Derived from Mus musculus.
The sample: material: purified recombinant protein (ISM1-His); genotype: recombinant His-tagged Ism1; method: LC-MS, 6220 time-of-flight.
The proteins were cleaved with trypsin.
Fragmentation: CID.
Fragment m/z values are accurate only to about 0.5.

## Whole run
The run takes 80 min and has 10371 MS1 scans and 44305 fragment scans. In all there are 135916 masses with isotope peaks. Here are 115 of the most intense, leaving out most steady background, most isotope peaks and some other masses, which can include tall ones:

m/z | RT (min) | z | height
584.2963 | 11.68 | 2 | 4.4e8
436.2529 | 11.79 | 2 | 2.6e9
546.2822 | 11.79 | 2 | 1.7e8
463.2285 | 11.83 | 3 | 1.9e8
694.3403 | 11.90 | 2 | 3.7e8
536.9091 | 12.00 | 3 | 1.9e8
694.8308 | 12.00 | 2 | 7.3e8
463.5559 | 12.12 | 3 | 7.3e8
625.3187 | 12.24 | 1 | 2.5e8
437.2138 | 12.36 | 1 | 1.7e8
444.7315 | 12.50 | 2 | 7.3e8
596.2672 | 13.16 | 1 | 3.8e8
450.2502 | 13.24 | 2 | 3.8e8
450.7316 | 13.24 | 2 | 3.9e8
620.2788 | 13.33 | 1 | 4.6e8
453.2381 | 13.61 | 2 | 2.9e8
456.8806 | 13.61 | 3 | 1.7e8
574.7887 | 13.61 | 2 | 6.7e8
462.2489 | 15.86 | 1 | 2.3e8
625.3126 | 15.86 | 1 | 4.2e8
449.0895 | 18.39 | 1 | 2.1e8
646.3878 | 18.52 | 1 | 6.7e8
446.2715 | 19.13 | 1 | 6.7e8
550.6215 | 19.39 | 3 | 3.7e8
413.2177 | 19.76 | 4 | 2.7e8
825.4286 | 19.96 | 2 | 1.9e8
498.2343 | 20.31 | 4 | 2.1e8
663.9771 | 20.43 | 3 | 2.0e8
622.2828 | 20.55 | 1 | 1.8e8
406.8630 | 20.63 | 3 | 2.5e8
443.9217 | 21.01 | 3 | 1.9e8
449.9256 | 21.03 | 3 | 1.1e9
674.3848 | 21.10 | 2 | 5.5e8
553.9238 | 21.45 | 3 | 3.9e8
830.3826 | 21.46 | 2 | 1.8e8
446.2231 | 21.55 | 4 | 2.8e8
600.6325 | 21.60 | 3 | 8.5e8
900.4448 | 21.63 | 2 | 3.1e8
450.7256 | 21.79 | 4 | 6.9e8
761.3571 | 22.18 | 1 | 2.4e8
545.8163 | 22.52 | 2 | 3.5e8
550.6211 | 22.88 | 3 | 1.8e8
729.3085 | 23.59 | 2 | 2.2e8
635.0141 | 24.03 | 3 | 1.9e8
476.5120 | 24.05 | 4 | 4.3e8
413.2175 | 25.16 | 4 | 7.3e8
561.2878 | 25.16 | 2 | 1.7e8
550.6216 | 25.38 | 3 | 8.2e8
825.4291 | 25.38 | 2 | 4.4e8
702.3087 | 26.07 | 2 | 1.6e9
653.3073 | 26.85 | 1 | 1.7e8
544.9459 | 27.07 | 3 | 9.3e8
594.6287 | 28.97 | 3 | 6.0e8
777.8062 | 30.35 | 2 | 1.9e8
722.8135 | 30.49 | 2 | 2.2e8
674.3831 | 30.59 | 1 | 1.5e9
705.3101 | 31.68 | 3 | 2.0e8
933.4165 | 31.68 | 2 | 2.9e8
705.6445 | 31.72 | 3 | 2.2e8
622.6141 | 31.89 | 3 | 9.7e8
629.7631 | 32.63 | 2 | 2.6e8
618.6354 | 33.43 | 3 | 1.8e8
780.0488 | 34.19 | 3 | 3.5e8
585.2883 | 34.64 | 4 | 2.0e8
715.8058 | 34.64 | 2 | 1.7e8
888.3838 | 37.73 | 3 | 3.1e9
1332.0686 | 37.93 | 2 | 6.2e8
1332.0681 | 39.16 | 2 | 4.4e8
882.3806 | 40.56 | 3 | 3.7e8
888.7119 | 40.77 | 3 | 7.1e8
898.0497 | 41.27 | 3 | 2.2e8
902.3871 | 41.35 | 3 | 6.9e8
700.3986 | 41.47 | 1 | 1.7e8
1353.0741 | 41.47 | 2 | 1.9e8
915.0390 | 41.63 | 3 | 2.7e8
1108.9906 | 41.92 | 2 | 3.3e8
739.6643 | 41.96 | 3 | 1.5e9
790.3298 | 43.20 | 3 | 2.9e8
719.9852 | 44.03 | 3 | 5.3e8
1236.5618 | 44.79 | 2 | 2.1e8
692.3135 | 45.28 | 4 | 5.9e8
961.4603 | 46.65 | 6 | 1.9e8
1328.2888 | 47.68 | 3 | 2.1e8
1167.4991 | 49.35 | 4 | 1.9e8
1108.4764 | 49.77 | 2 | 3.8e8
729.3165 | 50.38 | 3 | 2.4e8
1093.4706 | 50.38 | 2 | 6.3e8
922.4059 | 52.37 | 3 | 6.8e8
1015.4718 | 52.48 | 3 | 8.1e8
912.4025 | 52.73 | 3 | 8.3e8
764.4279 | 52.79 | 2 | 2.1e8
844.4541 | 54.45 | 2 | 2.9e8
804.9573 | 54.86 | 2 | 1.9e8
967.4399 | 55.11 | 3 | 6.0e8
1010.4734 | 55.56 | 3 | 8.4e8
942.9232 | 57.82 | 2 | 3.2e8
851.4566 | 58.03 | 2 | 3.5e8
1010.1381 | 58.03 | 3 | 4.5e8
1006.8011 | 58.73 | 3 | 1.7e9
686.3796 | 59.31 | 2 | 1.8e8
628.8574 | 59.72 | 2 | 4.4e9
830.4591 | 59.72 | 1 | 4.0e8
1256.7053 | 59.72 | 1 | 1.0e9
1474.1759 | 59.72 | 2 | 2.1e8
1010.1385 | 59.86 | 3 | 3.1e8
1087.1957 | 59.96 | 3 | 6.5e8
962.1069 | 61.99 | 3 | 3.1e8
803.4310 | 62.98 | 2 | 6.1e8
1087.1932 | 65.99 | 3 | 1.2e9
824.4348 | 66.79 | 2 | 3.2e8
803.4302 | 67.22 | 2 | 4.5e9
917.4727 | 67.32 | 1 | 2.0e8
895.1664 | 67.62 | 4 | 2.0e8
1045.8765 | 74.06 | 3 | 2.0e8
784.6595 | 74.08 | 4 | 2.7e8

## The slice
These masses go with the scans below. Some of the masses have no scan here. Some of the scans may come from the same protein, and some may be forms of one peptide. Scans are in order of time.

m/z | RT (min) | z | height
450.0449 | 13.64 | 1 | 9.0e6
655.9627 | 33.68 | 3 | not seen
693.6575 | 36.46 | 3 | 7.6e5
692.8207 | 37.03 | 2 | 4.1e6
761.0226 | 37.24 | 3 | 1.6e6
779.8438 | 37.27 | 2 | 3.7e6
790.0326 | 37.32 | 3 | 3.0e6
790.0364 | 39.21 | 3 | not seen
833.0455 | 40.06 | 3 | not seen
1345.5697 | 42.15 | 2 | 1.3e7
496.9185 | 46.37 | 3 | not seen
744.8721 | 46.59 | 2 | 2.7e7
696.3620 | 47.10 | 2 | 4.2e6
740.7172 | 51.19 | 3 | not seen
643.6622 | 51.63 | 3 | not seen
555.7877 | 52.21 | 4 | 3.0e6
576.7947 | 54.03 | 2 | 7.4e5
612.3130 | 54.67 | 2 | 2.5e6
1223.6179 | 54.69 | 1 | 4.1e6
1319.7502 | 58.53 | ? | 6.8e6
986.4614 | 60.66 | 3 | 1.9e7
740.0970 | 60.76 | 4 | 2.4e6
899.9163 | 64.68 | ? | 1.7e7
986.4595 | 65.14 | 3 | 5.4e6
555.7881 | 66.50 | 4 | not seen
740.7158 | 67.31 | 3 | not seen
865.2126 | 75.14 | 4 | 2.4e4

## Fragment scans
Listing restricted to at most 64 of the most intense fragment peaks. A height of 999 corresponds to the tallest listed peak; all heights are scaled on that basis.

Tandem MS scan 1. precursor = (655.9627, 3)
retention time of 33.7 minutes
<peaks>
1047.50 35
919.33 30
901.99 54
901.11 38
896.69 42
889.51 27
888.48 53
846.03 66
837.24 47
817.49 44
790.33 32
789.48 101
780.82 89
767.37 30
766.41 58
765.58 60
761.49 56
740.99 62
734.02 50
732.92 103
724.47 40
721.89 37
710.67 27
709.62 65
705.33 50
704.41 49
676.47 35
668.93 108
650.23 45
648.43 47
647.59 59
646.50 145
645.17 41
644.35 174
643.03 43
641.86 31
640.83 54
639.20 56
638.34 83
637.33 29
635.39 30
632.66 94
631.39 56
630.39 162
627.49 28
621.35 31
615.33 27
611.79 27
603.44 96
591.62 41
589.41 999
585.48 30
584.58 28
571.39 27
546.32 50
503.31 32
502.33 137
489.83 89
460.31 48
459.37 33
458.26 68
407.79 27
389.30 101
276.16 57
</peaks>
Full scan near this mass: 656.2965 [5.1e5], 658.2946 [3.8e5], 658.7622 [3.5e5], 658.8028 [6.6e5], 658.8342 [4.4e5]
Identified fragments: 276.16 [y2] | 389.30 [y3] | 502.33 [y4] | 503.31 [y4 isotope] | 546.32 [b9++] | 603.44 [b10++] | 630.39 [y5] | 631.39 [y5 isotope] | 632.66 [y15+++] | 668.93 [b11++] | 732.92 [b12++] | 761.49 [y6] | 789.48 [b13++] | 919.33 [b7] | 1047.50 [y9]
Ranking:
- AAQHC[+71.0371]C[+71.0371]YGDNMQLITR	90%

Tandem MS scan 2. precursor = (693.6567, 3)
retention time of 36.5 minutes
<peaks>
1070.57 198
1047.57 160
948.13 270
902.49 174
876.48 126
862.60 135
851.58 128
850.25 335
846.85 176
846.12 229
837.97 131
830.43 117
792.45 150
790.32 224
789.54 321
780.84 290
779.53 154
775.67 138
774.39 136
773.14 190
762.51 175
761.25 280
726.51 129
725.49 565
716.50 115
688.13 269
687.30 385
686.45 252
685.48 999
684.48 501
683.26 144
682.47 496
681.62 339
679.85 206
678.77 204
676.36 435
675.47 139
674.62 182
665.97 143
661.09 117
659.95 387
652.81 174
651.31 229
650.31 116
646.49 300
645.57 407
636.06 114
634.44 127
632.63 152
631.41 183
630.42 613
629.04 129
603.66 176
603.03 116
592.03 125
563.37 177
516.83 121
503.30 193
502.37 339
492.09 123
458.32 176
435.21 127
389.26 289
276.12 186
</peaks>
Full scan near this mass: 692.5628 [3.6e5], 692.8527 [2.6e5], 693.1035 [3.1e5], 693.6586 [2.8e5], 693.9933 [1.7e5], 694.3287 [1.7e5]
Relative to scan 1, this peptide measures about 113.08 Da heavier. Recurring here: scan 1's y2, y3, y4, y5, y6 and y9. Shifted by that mass, divided by the ion's charge: scan 1's b9++ to 603.03 (b10++ here), b10++ to 659.95 (b11++ here), b11++ to 725.49 (b12++ here), b12++ to 789.54 (b13++ here), b13++ to 846.12 (b14++ here).
Identified fragments: 276.12 [y2] | 389.26 [y3] | 435.21 [b7++] | 502.37 [y4] | 516.83 [b8++] | 603.03 [b10++] | 630.42 [y5] | 631.41 [y5 isotope] | 659.95 [b11++] | 725.49 [b12++] | 761.25 [y6] | 789.54 [b13++] | 846.12 [b14++] | 902.49 [b15++] | 948.13 [y15++] | 1047.57 [y9]
Ranking:
- LAAQHC[+71.0371]C[+71.0371]YGDNMQLITR	90%

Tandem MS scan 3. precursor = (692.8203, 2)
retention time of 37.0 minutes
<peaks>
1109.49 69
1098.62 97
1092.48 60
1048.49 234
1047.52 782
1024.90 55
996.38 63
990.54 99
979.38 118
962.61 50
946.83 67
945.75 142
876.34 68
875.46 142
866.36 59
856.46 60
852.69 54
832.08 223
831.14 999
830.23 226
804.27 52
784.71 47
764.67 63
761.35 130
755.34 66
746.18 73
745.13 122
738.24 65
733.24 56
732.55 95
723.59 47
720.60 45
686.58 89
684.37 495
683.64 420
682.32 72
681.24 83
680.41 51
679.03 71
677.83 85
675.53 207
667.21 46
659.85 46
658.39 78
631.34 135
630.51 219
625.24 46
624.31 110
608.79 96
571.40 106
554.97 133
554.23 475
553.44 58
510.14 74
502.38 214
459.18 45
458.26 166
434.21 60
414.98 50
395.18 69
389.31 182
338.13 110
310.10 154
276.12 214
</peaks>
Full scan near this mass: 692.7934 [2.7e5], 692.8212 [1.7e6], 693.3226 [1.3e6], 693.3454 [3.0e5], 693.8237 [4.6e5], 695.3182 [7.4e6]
Against scan 1, this peptide measures about 581.24 Da lighter. The peaks in common include scan 1's y2, y3, y4, y5, y6 and y9. Shifted by that mass: that scan's b7 to 338.13 (b2 here).
Identified fragments: 276.12 [y2] | 310.10 [a2] | 338.13 [b2] | 389.31 [y3] | 395.18 [b3] | 502.38 [y4] | 510.14 [b4] | 624.31 [b5] | 625.24 [b5 isotope] | 630.51 [y5] | 683.64 [parent-H2O++] | 738.24 [b6-NH3] | 755.34 [b6] | 761.35 [y6] | 866.36 [b7-NH3] | 875.46 [y7] | 876.34 [y7 isotope] | 979.38 [b8-NH3] | 990.54 [y8] | 996.38 [b8] | 1047.52 [y9] | 1048.49 [y9 isotope] | 1092.48 [b9-NH3] | 1109.49 [b9]
Ranking:
- C[+71.0371]YGDNMQLITR	90%

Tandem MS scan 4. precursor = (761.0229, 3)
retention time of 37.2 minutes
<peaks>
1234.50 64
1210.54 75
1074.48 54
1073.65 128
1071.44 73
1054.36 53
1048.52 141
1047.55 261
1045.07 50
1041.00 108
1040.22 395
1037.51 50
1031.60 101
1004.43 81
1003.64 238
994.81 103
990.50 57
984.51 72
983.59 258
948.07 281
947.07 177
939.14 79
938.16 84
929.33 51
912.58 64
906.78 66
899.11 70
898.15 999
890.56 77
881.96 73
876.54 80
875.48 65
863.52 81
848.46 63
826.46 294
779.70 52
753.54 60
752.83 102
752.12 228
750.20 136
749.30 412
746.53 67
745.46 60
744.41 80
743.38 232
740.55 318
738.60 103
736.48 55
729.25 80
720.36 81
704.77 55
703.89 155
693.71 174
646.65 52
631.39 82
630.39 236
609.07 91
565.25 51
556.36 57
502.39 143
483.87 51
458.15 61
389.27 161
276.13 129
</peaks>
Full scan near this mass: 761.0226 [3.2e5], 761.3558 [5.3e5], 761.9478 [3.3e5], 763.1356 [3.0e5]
Compared with scan 2, the neutral mass is about 202.10 Da heavier. Shared peaks include scan 2's y2, y3, y4, y5, y9 and y15++. Moved by the same mass, divided by the ion's charge: scan 2's b10++ to 703.89 (b12++ here), b12++ to 826.46 (b14++ here), b13++ to 890.56 (b15++ here), b14++ to 947.07 (b16++ here), b15++ to 1003.64 (b17++ here).
Identified fragments: 276.13 [y2] | 389.27 [y3] | 458.15 [b5] | 502.39 [y4] | 630.39 [y5] | 631.39 [y5 isotope] | 693.71 [y17+++] | 703.89 [b12++] | 743.38 [y6-H2O] | 826.46 [b14++] | 848.46 [y13++] | 875.48 [y7] | 890.56 [b15++] | 912.58 [y14++] | 938.16 [b16-H2O++] | 947.07 [b16++] | 948.07 [y15++] | 983.59 [y16++] | 990.50 [y8] | 1003.64 [b17++] | 1040.22 [y17++] | 1045.07 [b18-H2O++] | 1047.55 [y9] | 1048.52 [y9 isotope] | 1071.44 [b9] | 1210.54 [y10] | 1234.50 [b10]
Ranking:
- TTLAAQHC[+71.0371]C[+71.0371]YGDNMQLITR	90%

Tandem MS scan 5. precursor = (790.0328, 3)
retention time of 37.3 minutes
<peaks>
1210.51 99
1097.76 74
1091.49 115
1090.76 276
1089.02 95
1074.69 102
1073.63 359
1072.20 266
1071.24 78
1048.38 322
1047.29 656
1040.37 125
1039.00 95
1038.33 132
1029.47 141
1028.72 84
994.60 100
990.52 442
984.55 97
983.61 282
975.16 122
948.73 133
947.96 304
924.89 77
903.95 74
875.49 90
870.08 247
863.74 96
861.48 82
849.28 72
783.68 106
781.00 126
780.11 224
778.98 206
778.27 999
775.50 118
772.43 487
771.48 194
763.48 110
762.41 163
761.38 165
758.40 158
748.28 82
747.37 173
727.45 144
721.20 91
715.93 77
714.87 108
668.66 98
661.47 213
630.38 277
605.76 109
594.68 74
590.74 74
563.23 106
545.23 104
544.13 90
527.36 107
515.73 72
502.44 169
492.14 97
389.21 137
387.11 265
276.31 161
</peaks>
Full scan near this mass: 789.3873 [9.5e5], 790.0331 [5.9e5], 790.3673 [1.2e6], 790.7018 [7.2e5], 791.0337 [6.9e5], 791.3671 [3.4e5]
Against scan 4, the neutral mass is about 87.03 Da heavier. Recurring here: scan 4's y4, y5, y7, y8, y10, y15++, y16++ and y17++. Shifted by that mass, divided by the ion's charge: scan 4's b5 to 545.23 (b6 here), b12++ to 747.37 (b13++ here), b14++ to 870.08 (b15++ here).
Identified fragments: 276.31 [y2] | 389.21 [y3] | 502.44 [y4] | 527.36 [b6-H2O] | 545.23 [b6] | 605.76 [y10++] | 630.38 [y5] | 661.47 [b11++] | 727.45 [y18+++] | 747.37 [b13++] | 761.38 [y6] | 780.11 [y12++] | 870.08 [b15++] | 875.49 [y7] | 924.89 [b16-H2O++] | 947.96 [y15++] | 983.61 [y16++] | 990.52 [y8] | 1029.47 [y9-H2O] | 1040.37 [y17++] | 1047.29 [b18++ or y9] | 1090.76 [y18++] | 1097.76 [b19++] | 1210.51 [y10]
Ranking:
- STTLAAQHC[+71.0371]C[+71.0371]YGDNMQLITR	90%

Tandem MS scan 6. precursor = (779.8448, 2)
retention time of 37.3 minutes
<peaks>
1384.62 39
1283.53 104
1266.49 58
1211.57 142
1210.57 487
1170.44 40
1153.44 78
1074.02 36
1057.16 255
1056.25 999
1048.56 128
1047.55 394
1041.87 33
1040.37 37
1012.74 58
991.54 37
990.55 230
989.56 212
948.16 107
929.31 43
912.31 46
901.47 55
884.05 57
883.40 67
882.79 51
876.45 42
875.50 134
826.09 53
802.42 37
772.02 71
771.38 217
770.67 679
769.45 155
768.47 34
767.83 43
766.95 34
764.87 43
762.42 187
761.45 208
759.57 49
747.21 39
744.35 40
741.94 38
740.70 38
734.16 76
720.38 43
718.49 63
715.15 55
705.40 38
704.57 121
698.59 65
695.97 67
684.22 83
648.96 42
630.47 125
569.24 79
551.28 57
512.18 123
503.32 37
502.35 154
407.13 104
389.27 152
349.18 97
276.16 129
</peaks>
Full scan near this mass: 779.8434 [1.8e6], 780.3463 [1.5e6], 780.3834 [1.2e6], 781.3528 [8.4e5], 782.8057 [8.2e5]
Compared with scan 3, the neutral mass is about 174.05 Da heavier. Recurring here: scan 3's y2, y3, y4, y5, y6, y7, y8 and y9. Shifted by that mass: scan 3's b2 to 512.18 (b3 here), b3 to 569.24 (b4 here), b4 to 684.22 (b5 here), b6 to 929.31 (b7 here), b8 to 1170.44 (b9 here).
Identified fragments: 276.16 [y2] | 349.18 [b2] | 389.27 [y3] | 502.35 [y4] | 503.32 [y4 isotope] | 512.18 [b3] | 551.28 [b4-H2O] | 569.24 [b4] | 630.47 [y5] | 684.22 [b5] | 744.35 [y6-NH3] | 761.45 [y6] | 770.67 [parent-H2O++] | 875.50 [y7] | 876.45 [y7 isotope] | 912.31 [b7-NH3] | 929.31 [b7] | 990.55 [y8] | 991.54 [y8 isotope] | 1040.37 [b8-NH3] | 1047.55 [y9] | 1048.56 [y9 isotope] | 1153.44 [b9-NH3] | 1170.44 [b9] | 1210.57 [y10] | 1211.57 [y10 isotope] | 1266.49 [b10-NH3] | 1283.53 [b10]
Ranking:
- C[+71.0371]C[+71.0371]YGDNMQLITR	90%

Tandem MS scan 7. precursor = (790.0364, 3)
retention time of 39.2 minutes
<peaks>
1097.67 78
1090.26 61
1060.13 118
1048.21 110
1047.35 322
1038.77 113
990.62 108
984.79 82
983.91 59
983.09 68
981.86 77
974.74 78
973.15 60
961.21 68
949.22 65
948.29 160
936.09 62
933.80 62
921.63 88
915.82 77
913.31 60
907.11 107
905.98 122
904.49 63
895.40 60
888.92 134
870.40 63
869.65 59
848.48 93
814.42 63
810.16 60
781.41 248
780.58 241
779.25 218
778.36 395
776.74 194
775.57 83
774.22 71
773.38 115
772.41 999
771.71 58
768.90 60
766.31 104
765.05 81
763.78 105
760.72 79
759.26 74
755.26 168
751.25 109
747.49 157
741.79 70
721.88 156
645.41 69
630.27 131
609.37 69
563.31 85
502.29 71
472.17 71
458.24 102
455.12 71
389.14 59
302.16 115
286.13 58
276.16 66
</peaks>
Same precursor as scan 5, but 2 min later. The peaks in common include scan 5's b13++, b19++, y2, y3, y4, y5 and y15++.
Identified fragments: 276.16 [y2] | 389.14 [y3] | 502.29 [y4] | 630.27 [y5] | 747.49 [b13++] | 848.48 [y13++] | 933.80 [b16++] | 948.29 [y15++] | 990.62 [b17++ or y8] | 1047.35 [y9] | 1048.21 [y9 isotope] | 1097.67 [b19++]
Ranking:
- STTLAAQHC[+71.0371]C[+71.0371]YGDNMQLITR	90%

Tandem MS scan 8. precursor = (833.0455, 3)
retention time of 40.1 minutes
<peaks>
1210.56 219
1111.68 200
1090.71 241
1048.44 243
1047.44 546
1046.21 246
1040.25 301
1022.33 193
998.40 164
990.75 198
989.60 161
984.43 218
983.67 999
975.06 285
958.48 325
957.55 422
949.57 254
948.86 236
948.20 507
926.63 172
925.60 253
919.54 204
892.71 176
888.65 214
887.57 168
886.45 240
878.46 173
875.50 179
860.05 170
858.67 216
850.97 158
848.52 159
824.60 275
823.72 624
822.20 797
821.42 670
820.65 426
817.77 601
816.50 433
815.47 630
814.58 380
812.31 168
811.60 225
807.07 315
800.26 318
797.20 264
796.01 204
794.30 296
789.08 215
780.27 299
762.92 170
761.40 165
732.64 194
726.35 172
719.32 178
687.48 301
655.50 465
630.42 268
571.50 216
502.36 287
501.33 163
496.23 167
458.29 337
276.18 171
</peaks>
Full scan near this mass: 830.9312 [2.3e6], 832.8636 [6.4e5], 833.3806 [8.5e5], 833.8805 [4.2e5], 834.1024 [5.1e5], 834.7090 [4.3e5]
Relative to scan 7, the neutral mass is about 129.03 Da heavier. Recurring here: scan 7's y2, y4, y5, y9, y13++ and y15++. Shifted by that mass, divided by the ion's charge: scan 7's b13++ to 812.31 (b14++ here), b16++ to 998.40 (b17++ here).
Identified fragments: 276.18 [y2] | 502.36 [y4] | 630.42 [y5] | 761.40 [y6] | 780.27 [y12++] | 812.31 [b14++] | 848.52 [y13++] | 860.05 [b15-H2O++] | 875.50 [y7] | 925.60 [b16-H2O++] | 948.20 [y15++] | 983.67 [y16++] | 989.60 [b17-H2O++] | 990.75 [y8] | 998.40 [b17++] | 1040.25 [y17++] | 1047.44 [y9] | 1048.44 [y9 isotope] | 1090.71 [y18++] | 1111.68 [b19++] | 1210.56 [y10]
Ranking:
- ESTTLAAQHC[+71.0371]C[+71.0371]YGDNMQLITR	90%

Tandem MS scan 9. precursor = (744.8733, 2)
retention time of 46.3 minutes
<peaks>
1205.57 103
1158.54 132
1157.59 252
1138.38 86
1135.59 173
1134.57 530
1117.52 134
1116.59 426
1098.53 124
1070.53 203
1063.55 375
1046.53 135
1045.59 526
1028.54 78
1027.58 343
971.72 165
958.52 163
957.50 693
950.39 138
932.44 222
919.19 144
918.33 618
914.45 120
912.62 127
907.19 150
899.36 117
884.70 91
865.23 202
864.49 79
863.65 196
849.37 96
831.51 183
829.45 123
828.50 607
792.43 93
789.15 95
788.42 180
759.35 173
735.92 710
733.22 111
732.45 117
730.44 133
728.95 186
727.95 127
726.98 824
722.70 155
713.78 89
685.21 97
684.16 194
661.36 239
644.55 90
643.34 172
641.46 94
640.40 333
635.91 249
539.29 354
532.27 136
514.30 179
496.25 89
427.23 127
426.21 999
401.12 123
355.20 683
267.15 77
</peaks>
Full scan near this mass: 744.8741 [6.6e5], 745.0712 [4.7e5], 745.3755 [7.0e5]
Identified fragments: 267.15 [y2-NH3] | 355.20 [y3] | 401.12 [b4-H2O] | 426.21 [y4] | 427.23 [y4 isotope] | 514.30 [b5-H2O] | 532.27 [b5] | 539.29 [y5] | 635.91 [y12++] | 640.40 [y6] | 641.46 [y6 isotope] | 643.34 [b6-H2O] | 661.36 [b6] | 730.44 [b7-H2O] | 735.92 [parent-H2O++] | 828.50 [y8] | 829.45 [y8 isotope] | 849.37 [b8] | 932.44 [b9-H2O] | 950.39 [b9] | 957.50 [y9] | 958.52 [y9 isotope] | 1045.59 [b10-H2O] | 1046.53 [b10-H2O isotope] | 1063.55 [b10] | 1070.53 [y10] | 1116.59 [b11-H2O] | 1117.52 [b11-H2O isotope] | 1134.57 [b11] | 1135.59 [b11 isotope] | 1157.59 [y11] | 1158.54 [y11 isotope] | 1205.57 [b12]
Ranking:
- SMLSLESTTLAAQH	99%

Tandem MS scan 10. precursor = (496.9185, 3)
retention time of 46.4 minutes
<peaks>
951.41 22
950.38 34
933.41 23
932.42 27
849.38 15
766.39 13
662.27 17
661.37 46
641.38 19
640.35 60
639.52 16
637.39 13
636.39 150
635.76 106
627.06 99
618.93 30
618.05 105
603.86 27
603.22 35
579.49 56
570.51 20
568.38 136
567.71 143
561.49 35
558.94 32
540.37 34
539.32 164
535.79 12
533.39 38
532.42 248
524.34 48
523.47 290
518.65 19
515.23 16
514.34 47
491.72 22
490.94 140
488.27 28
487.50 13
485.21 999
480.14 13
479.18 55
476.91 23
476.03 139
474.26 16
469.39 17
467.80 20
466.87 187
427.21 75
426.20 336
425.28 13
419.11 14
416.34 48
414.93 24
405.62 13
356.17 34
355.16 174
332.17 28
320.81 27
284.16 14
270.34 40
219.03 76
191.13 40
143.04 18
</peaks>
Same neutral mass as scan 9, at another charge and at about the same time. The peaks in common include scan 9's b6, b8, b9, y3, y4, y5, y6 and y12++.
Identified fragments: 191.13 [a2] | 219.03 [b2] | 270.34 [y5++] | 320.81 [y6++] | 332.17 [b3] | 355.16 [y3] | 356.17 [y3 isotope] | 414.93 [y8++] | 416.34 [b8-H2O++] | 426.20 [y4] | 427.21 [y4 isotope] | 466.87 [b9-H2O++] | 476.03 [b9++] | 479.18 [y9++] | 490.94 [parent-H2O+++] | 514.34 [b5-H2O] | 515.23 [b5-H2O isotope] | 523.47 [b10-H2O++] | 532.42 [b10++ or b5] | 539.32 [y5] | 540.37 [y5 isotope] | 558.94 [b11-H2O++] | 567.71 [b11++] | 579.49 [y11++] | 603.22 [b12++] | 627.06 [y12-H2O++] | 635.76 [y12++] | 640.35 [y6] | 641.38 [y6 isotope] | 661.37 [b6] | 662.27 [b6 isotope] | 849.38 [b8] | 932.42 [b9-H2O] | 950.38 [b9] | 951.41 [b9 isotope]
Ranking:
- SMLSLESTTLAAQH	99%

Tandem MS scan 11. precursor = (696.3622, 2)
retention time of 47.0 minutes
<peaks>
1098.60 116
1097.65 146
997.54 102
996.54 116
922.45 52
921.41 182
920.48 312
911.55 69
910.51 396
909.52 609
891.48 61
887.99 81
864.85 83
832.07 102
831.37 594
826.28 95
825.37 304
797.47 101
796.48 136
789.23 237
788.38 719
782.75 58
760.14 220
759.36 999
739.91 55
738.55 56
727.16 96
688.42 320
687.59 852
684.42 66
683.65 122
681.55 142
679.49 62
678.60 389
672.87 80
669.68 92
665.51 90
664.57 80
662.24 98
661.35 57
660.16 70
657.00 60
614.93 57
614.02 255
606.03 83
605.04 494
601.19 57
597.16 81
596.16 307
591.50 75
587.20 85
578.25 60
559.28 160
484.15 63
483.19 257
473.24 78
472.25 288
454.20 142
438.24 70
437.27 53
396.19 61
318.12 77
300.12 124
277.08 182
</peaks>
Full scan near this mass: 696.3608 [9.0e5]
Identified fragments: 277.08 [y2-H2O] | 396.19 [y3] | 454.20 [b6-H2O] | 472.25 [b6] | 473.24 [b6 isotope] | 483.19 [y4] | 484.15 [y4 isotope] | 578.25 [y5-H2O] | 596.16 [y5] | 597.16 [y5 isotope] | 614.02 [b13++] | 687.59 [parent-H2O++] | 796.48 [b9] | 891.48 [b10-H2O] | 909.52 [b10] | 910.51 [b10 isotope] | 920.48 [y8] | 921.41 [y8 isotope] | 996.54 [b11] | 1097.65 [b12] | 1098.60 [b12 isotope]
Ranking:
- GKGAGTPNLISTEF	99%

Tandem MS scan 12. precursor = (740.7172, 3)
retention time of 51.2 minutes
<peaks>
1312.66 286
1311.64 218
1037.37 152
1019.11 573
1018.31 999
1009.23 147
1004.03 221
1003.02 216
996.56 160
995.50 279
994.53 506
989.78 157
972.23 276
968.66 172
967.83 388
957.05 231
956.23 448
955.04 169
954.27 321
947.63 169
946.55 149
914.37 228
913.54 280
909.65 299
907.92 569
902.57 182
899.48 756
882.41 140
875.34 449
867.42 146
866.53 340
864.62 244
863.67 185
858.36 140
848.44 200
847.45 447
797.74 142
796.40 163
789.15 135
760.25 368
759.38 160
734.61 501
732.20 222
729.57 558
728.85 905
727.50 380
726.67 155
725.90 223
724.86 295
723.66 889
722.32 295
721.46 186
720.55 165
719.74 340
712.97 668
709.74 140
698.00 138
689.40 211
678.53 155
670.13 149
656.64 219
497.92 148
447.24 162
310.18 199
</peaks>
Compared with scan 11, this peptide measures about 828.42 Da heavier. Recurring here: that scan's b9 and b10. Shifted by that mass: scan 11's y4 to 1311.64 (y11 here).
Identified fragments: 310.18 [y2] | 447.24 [y3] | 497.92 [y8++] | 656.64 [y11++] | 678.53 [b14-H2O++] | 689.40 [y5] | 712.97 [y12++] | 760.25 [y6] | 796.40 [b9] | 847.45 [y7] | 848.44 [y7 isotope] | 875.34 [y15++] | 909.65 [b10] | 954.27 [y17++] | 956.23 [b19++] | 989.78 [y18++] | 994.53 [y8] | 995.50 [y8 isotope] | 1018.31 [y19++] | 1311.64 [y11]
Ranking:
- GKGAGTPNLISTEFSAELHYK	99%

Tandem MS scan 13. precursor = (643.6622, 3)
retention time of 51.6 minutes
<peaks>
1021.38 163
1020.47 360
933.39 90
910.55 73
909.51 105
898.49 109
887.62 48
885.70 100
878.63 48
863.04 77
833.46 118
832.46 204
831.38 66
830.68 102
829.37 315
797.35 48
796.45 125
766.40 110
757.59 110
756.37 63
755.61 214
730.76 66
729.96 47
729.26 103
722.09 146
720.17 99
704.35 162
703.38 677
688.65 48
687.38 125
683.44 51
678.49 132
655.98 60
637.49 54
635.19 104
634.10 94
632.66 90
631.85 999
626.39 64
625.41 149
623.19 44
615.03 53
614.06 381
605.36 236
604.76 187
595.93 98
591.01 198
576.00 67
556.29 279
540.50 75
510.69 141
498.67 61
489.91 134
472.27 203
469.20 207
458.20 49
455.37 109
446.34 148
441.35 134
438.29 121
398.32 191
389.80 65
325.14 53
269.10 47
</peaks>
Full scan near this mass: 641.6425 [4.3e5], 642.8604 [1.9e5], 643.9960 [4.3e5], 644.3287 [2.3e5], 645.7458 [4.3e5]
Against scan 12, the neutral mass is about 291.16 Da lighter. Recurring here: that scan's b9 and b10. Shifted by that mass: scan 12's y5 to 398.32 (y3 here), y6 to 469.20 (y4 here), y7 to 556.29 (y5 here), y8 to 703.38 (y6 here), y11 to 1020.47 (y9 here).
Identified fragments: 269.10 [y2] | 389.80 [b9-H2O++] | 398.32 [y3] | 446.34 [b10-H2O++] | 455.37 [b10++] | 469.20 [y4] | 472.27 [b6] | 489.91 [b11-H2O++] | 510.69 [y9++] | 540.50 [b12-H2O++] | 556.29 [y5] | 614.06 [b13++] | 678.49 [b14-H2O++] | 683.44 [b8] | 687.38 [b14++] | 703.38 [y6] | 704.35 [y6 isotope] | 722.09 [b15-H2O++] | 729.26 [y13++] | 757.59 [b16-H2O++] | 766.40 [b16++] | 796.45 [b9] | 797.35 [b9 isotope] | 832.46 [y7] | 833.46 [y7 isotope] | 878.63 [b18-H2O++] | 887.62 [b18++] | 909.51 [b10] | 910.55 [b10 isotope] | 933.39 [y8] | 1020.47 [y9] | 1021.38 [y9 isotope]
Ranking:
- GKGAGTPNLISTEFSAELH	99%

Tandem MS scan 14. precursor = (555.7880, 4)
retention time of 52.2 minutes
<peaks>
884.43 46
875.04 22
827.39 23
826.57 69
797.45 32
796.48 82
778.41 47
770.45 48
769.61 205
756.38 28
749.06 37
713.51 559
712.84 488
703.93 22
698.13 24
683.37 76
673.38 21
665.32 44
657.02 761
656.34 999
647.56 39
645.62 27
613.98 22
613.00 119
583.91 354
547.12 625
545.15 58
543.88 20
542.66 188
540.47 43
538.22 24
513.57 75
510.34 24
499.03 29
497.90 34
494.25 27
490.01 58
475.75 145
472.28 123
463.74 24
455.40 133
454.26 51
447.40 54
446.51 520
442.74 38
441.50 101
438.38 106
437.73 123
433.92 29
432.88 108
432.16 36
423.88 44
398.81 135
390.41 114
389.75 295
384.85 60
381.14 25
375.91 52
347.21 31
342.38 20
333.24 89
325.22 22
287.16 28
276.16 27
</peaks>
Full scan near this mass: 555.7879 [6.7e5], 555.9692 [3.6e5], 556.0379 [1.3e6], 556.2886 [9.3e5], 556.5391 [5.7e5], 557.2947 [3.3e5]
Same neutral mass as scan 12, at another charge. The peaks in common include scan 12's b9, y11++, y12++ and y15++.
Identified fragments: 398.81 [b9++] | 446.51 [b10-H2O++] | 455.40 [b10++] | 472.28 [b6] | 475.75 [y12+++] | 583.91 [y15+++] | 613.00 [y10++] | 656.34 [y11++] | 683.37 [b8] | 712.84 [y12++] | 769.61 [y13++] | 796.48 [b9] | 797.45 [b9 isotope] | 826.57 [y14++] | 875.04 [y15++]
Ranking:
- GKGAGTPNLISTEFSAELHYK	99%

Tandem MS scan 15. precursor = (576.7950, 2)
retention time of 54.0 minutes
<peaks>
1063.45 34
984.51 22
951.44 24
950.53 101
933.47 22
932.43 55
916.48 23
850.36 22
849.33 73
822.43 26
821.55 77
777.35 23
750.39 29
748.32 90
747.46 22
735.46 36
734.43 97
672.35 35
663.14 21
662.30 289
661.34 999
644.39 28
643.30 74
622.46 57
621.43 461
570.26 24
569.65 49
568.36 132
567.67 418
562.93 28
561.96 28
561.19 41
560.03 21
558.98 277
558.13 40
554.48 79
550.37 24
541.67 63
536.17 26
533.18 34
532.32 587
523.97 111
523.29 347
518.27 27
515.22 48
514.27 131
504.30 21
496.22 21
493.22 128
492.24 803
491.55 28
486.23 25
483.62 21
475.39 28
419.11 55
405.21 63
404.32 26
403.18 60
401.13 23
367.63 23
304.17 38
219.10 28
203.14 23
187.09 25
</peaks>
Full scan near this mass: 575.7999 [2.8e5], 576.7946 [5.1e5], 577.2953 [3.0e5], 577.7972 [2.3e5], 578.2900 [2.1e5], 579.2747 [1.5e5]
Against scan 9, the neutral mass is about 336.16 Da lighter. Shared peaks include scan 9's b5, b6, b8 and b9. Moved by the same mass: that scan's y5 to 203.14 (y2 here), y8 to 492.24 (y5 here), y9 to 621.43 (y6 here), y10 to 734.43 (y7 here).
Identified fragments: 203.14 [y2] | 219.10 [b2] | 401.13 [b4-H2O] | 405.21 [y4] | 419.11 [b4] | 492.24 [y5] | 493.22 [y5 isotope] | 504.30 [a5] | 514.27 [b5-H2O] | 515.22 [b5-H2O isotope] | 532.32 [b5] | 533.18 [b5 isotope] | 567.67 [parent-H2O++] | 621.43 [y6] | 622.46 [y6 isotope] | 643.30 [b6-H2O] | 644.39 [b6-H2O isotope] | 661.34 [b6] | 662.30 [b6 isotope] | 734.43 [y7] | 735.46 [y7 isotope] | 748.32 [b7] | 849.33 [b8] | 850.36 [b8 isotope] | 916.48 [y9-H2O] | 932.43 [b9-H2O] | 933.47 [b9-H2O isotope] | 950.53 [b9] | 951.44 [b9 isotope]
Ranking:
- SMLSLESTTLA	99%

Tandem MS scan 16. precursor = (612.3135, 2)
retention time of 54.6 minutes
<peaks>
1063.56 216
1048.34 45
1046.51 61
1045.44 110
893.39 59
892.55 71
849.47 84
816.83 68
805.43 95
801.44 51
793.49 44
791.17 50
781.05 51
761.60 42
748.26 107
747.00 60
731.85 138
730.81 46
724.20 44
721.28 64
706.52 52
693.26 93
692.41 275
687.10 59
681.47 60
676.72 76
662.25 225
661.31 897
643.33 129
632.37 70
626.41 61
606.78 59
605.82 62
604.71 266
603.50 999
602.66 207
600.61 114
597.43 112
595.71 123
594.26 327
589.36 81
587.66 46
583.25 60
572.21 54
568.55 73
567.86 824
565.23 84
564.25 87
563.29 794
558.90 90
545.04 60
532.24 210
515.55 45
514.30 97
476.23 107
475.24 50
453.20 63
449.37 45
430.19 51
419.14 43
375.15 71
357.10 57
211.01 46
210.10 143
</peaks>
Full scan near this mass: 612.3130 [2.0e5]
Against scan 15, the neutral mass is about 71.04 Da heavier. The peaks in common include that scan's b4, b5, b6, b7 and b8. Moved by the same mass: scan 15's y4 to 476.23 (y5 here), y5 to 563.29 (y6 here), y6 to 692.41 (y7 here), y7 to 805.43 (y8 here).
Identified fragments: 375.15 [y4] | 419.14 [b4] | 476.23 [y5] | 514.30 [b5-H2O] | 532.24 [b5] | 563.29 [y6] | 564.25 [y6 isotope] | 603.50 [parent-H2O++] | 643.33 [b6-H2O] | 661.31 [b6] | 662.25 [b6 isotope] | 692.41 [y7] | 693.26 [y7 isotope] | 748.26 [b7] | 805.43 [y8] | 849.47 [b8] | 892.55 [y9] | 1045.44 [b10-H2O] | 1046.51 [b10-H2O isotope] | 1063.56 [b10]
Ranking:
- SMLSLESTTLAA	99%

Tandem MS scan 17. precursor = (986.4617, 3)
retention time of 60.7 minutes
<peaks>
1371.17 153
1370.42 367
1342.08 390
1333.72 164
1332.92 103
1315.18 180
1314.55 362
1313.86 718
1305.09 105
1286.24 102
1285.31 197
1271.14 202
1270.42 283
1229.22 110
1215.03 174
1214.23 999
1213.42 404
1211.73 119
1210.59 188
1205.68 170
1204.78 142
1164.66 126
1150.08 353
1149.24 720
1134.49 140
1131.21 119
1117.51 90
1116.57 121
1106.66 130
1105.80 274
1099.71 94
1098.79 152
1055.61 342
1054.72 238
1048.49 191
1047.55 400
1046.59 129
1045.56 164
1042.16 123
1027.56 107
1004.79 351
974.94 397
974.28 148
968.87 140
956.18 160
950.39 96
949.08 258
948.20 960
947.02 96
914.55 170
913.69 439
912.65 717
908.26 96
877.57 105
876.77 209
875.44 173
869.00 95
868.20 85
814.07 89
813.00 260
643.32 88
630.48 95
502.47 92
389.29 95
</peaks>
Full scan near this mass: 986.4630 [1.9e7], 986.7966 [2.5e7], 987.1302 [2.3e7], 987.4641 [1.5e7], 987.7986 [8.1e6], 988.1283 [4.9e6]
Compared with scan 8, the neutral mass is about 460.25 Da heavier. The peaks in common include that scan's y4, y5, y7, y9, y10 and y15++. Moved by the same mass, divided by the ion's charge: that scan's b14++ to 1042.16 (b18++ here), b19++ to 1342.08 (b23++ here).
Identified fragments: 389.29 [y3] | 502.47 [y4] | 630.48 [y5] | 875.44 [y7] | 912.65 [y14++] | 947.02 [b16-H2O++] | 948.20 [y15++] | 956.18 [b16++] | 1042.16 [b18++] | 1045.56 [b10-H2O] | 1046.59 [b10-H2O isotope] | 1047.55 [y9] | 1048.49 [y9 isotope] | 1116.57 [b11-H2O] | 1117.51 [b11-H2O isotope] | 1134.49 [b11] | 1164.66 [b20++] | 1210.59 [y10] | 1211.73 [y10 isotope] | 1285.31 [b22++] | 1342.08 [b23++]
Ranking:
- M[+15.9949]LSLESTTLAAQHC[+71.0371]C[+71.0371]YGDNMQLITR	90%

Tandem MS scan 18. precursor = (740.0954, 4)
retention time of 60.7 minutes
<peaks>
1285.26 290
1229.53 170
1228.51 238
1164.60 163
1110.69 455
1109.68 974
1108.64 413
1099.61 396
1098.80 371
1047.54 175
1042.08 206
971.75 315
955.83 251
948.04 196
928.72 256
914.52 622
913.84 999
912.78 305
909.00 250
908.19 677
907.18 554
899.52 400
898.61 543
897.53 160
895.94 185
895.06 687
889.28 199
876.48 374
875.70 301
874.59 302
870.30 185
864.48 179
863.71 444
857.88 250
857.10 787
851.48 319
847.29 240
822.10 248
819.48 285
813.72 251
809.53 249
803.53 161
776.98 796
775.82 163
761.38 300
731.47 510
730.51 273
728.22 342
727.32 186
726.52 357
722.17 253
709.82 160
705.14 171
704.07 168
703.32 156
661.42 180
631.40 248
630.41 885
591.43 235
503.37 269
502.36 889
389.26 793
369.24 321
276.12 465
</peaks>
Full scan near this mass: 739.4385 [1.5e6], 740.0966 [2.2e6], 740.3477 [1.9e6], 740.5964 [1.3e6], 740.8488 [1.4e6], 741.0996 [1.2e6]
Same neutral mass as scan 17, at another charge and at about the same time. Shared peaks include scan 17's b20++, b22++, y3, y4, y5, y9, y14++ and y15++.
Identified fragments: 276.12 [y2] | 389.26 [y3] | 502.36 [y4] | 503.37 [y4 isotope] | 630.41 [y5] | 631.40 [y5 isotope] | 761.38 [y6] | 874.59 [b15++] | 912.78 [y14++] | 948.04 [y15++] | 955.83 [b16++] | 1042.08 [b18++] | 1047.54 [y9] | 1098.80 [b19++] | 1164.60 [b20++] | 1228.51 [b21++] | 1285.26 [b22++]
Ranking:
- M[+15.9949]LSLESTTLAAQHC[+71.0371]C[+71.0371]YGDNMQLITR	85%

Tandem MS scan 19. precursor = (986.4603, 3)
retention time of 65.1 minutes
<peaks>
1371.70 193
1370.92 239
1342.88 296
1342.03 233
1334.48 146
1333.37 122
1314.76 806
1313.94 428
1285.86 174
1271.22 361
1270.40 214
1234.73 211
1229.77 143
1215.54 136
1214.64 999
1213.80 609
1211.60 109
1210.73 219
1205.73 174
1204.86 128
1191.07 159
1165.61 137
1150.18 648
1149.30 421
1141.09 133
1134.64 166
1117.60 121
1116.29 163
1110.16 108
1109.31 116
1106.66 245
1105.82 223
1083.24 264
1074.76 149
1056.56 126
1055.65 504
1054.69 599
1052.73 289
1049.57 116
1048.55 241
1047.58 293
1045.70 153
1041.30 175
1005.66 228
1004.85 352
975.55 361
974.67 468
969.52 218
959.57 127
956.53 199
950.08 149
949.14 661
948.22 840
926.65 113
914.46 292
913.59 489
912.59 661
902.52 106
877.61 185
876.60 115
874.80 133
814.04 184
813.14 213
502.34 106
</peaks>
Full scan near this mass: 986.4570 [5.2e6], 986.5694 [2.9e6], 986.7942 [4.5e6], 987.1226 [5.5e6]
Identified fragments: 502.34 [y4] | 912.59 [y14++] | 948.22 [y15++] | 1047.58 [y9] | 1048.55 [y9 isotope] | 1134.64 [b11] | 1141.09 [y19++] | 1210.73 [y10] | 1211.60 [y10 isotope] | 1342.03 [b23++]
Ranking:
- M[+15.9949]LSLESTTLAAQHC[+71.0371]C[+71.0371]YGDNMQLITR	30%

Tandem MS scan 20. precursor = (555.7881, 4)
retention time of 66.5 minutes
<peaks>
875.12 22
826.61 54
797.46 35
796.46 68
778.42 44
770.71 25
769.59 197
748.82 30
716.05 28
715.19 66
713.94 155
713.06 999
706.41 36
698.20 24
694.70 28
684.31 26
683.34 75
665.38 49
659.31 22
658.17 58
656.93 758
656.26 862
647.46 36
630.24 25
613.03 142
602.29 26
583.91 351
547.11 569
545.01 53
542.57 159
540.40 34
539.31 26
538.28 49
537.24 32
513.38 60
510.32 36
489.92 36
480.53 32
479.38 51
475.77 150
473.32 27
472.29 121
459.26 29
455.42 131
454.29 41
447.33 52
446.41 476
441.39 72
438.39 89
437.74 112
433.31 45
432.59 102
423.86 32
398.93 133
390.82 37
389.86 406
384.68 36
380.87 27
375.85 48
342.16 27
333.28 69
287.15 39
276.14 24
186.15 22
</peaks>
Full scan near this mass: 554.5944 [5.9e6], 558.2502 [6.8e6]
Same precursor as scan 14, but 14 min later. The peaks in common include that scan's y10++, y11++, y12++, y12+++, y13++, y14++, y15++ and y15+++.
Identified fragments: 398.93 [b9++] | 446.41 [b10-H2O++] | 454.29 [b6-H2O] | 455.42 [b10++] | 472.29 [b6] | 473.32 [b6 isotope] | 475.77 [y12+++] | 583.91 [y15+++] | 613.03 [y10++] | 656.26 [y11++] | 665.38 [b8-H2O] | 683.34 [b8] | 684.31 [b8 isotope] | 713.06 [y12++] | 769.59 [y13++] | 778.42 [b9-H2O] | 796.46 [b9] | 797.46 [b9 isotope] | 826.61 [y14++] | 875.12 [y15++]
Ranking:
- GKGAGTPNLISTEFSAELHYK	99%

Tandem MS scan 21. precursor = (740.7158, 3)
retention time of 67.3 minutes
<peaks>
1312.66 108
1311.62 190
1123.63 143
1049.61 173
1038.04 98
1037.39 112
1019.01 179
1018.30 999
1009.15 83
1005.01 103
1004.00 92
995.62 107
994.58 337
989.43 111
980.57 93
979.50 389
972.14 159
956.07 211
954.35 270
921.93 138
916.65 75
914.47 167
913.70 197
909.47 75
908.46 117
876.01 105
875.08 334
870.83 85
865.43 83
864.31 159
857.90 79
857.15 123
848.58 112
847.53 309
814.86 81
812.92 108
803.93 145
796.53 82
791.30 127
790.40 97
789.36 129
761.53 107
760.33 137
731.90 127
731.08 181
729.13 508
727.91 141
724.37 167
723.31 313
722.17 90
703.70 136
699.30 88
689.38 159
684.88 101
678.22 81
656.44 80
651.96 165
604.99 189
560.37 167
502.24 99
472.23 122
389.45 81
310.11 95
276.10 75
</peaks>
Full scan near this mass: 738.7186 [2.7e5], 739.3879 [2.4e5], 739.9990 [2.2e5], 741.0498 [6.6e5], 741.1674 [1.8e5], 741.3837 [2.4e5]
Same neutral mass as scan 20, in a different charge state. Shared peaks include scan 20's b6, b9, y11++ and y15++.
Identified fragments: 310.11 [y2] | 472.23 [b6] | 560.37 [y4] | 604.99 [b13-H2O++] | 656.44 [y11++] | 689.38 [y5] | 731.08 [b15++] | 796.53 [b9] | 847.53 [y7] | 848.58 [y7 isotope] | 875.08 [y15++] | 916.65 [y16-H2O++] | 954.35 [y17++] | 956.07 [b19++] | 989.43 [y18++] | 994.58 [y8] | 995.62 [y8 isotope] | 1018.30 [y19++] | 1123.63 [y9] | 1311.62 [y11] | 1312.66 [y11 isotope]
Ranking:
- GKGAGTPNLISTEFSAELHYK	99%

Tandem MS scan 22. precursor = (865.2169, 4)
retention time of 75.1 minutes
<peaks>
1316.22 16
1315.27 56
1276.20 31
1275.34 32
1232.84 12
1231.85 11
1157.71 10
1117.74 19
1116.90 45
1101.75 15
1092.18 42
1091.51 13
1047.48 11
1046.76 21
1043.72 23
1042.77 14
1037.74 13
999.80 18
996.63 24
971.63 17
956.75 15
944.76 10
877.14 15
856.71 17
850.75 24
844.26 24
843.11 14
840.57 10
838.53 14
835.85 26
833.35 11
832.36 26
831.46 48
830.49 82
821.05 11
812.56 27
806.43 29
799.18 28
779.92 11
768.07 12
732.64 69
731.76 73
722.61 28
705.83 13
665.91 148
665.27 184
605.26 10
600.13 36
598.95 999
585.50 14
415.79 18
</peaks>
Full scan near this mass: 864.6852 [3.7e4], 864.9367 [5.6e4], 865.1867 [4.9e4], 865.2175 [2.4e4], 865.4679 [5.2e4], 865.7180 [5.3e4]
Identified fragments: 665.27 [b8-H2O] | 812.56 [y6-H2O] | 830.49 [y6] | 831.46 [y6 isotope] | 850.75 [y21+++] | 996.63 [b11] | 1046.76 [b29+++] | 1116.90 [y18++] | 1275.34 [y21++]
Ranking:
- GKGAGTPNLISTEFSAELHYKVDVLPWIIC[+71.0371]K	90%

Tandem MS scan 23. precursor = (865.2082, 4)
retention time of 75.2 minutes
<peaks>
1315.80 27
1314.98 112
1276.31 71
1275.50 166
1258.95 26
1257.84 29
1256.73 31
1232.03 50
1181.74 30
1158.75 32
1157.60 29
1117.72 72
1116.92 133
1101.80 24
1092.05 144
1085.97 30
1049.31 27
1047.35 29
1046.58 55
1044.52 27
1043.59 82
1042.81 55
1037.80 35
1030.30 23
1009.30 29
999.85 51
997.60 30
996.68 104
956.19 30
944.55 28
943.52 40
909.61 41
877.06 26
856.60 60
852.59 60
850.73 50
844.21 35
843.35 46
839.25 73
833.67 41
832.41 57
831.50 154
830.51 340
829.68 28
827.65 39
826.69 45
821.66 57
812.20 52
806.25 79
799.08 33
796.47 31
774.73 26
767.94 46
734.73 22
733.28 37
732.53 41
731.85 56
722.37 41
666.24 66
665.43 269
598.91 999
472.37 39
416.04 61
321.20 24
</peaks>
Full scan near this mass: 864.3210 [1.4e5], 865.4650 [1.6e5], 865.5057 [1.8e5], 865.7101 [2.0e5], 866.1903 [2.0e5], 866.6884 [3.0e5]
The same precursor as scan 22 and at about the same time. Recurring here: that scan's b11, y6, y18++ and y21++.
Identified fragments: 321.20 [y2] | 472.37 [b6] | 665.43 [b8-H2O] | 666.24 [b8-H2O isotope] | 796.47 [b9] | 830.51 [y6] | 831.50 [y6 isotope] | 909.61 [b10] | 943.52 [y7] | 944.55 [y7 isotope] | 996.68 [b11] | 997.60 [b11 isotope] | 999.85 [y16++] | 1037.80 [b20++] | 1042.81 [y8] | 1092.05 [y29+++] | 1101.80 [b21++] | 1116.92 [y18++] | 1157.60 [y9] | 1256.73 [y10] | 1257.84 [y10 isotope] | 1275.50 [y21++] | 1314.98 [b25++]
Ranking:
- GKGAGTPNLISTEFSAELHYKVDVLPWIIC[+71.0371]K	90%

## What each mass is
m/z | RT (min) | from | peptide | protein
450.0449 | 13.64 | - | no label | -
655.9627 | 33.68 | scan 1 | AAQHC[+71.0371]C[+71.0371]YGDNMQLITR | Ism1
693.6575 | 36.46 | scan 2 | LAAQHC[+71.0371]C[+71.0371]YGDNMQLITR | Ism1
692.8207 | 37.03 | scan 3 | C[+71.0371]YGDNMQLITR | Ism1
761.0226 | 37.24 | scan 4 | TTLAAQHC[+71.0371]C[+71.0371]YGDNMQLITR | Ism1
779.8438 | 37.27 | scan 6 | C[+71.0371]C[+71.0371]YGDNMQLITR | Ism1
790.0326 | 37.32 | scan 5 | STTLAAQHC[+71.0371]C[+71.0371]YGDNMQLITR | Ism1
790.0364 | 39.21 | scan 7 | STTLAAQHC[+71.0371]C[+71.0371]YGDNMQLITR | Ism1
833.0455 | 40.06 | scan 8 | ESTTLAAQHC[+71.0371]C[+71.0371]YGDNMQLITR | Ism1
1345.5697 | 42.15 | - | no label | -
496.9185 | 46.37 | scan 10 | SMLSLESTTLAAQH | Ism1
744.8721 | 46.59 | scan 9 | SMLSLESTTLAAQH | Ism1
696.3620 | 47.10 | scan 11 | GKGAGTPNLISTEF | Ism1
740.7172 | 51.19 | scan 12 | GKGAGTPNLISTEFSAELHYK | Ism1
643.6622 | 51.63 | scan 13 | GKGAGTPNLISTEFSAELH | Ism1
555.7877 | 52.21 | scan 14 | GKGAGTPNLISTEFSAELHYK | Ism1
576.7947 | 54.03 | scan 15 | SMLSLESTTLA | Ism1
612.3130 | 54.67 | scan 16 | SMLSLESTTLAA | Ism1
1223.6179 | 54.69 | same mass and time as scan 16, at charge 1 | SMLSLESTTLAA | Ism1
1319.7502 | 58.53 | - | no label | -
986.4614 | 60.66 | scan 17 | M[+15.9949]LSLESTTLAAQHC[+71.0371]C[+71.0371]YGDNMQLITR | Ism1
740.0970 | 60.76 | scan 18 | M[+15.9949]LSLESTTLAAQHC[+71.0371]C[+71.0371]YGDNMQLITR | Ism1
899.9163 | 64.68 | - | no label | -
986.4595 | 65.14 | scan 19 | M[+15.9949]LSLESTTLAAQHC[+71.0371]C[+71.0371]YGDNMQLITR (only a guess) | Ism1, if the peptide is right
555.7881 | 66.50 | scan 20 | GKGAGTPNLISTEFSAELHYK | Ism1
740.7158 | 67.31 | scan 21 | GKGAGTPNLISTEFSAELHYK | Ism1
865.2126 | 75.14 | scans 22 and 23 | GKGAGTPNLISTEFSAELHYKVDVLPWIIC[+71.0371]K | Ism1

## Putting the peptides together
- Scans 1, 2, 3, 4, 5, 6, 7, 8, 9, 10, 11, 12, 13, 14, 15, 16, 17, 18, 20, 21, 22 and 23: 15 peptides of Isthmin-1 (Ism1, A2ATD1). These scans cover residues 361-417 of its 454 residues. Scan 19 may belong here too.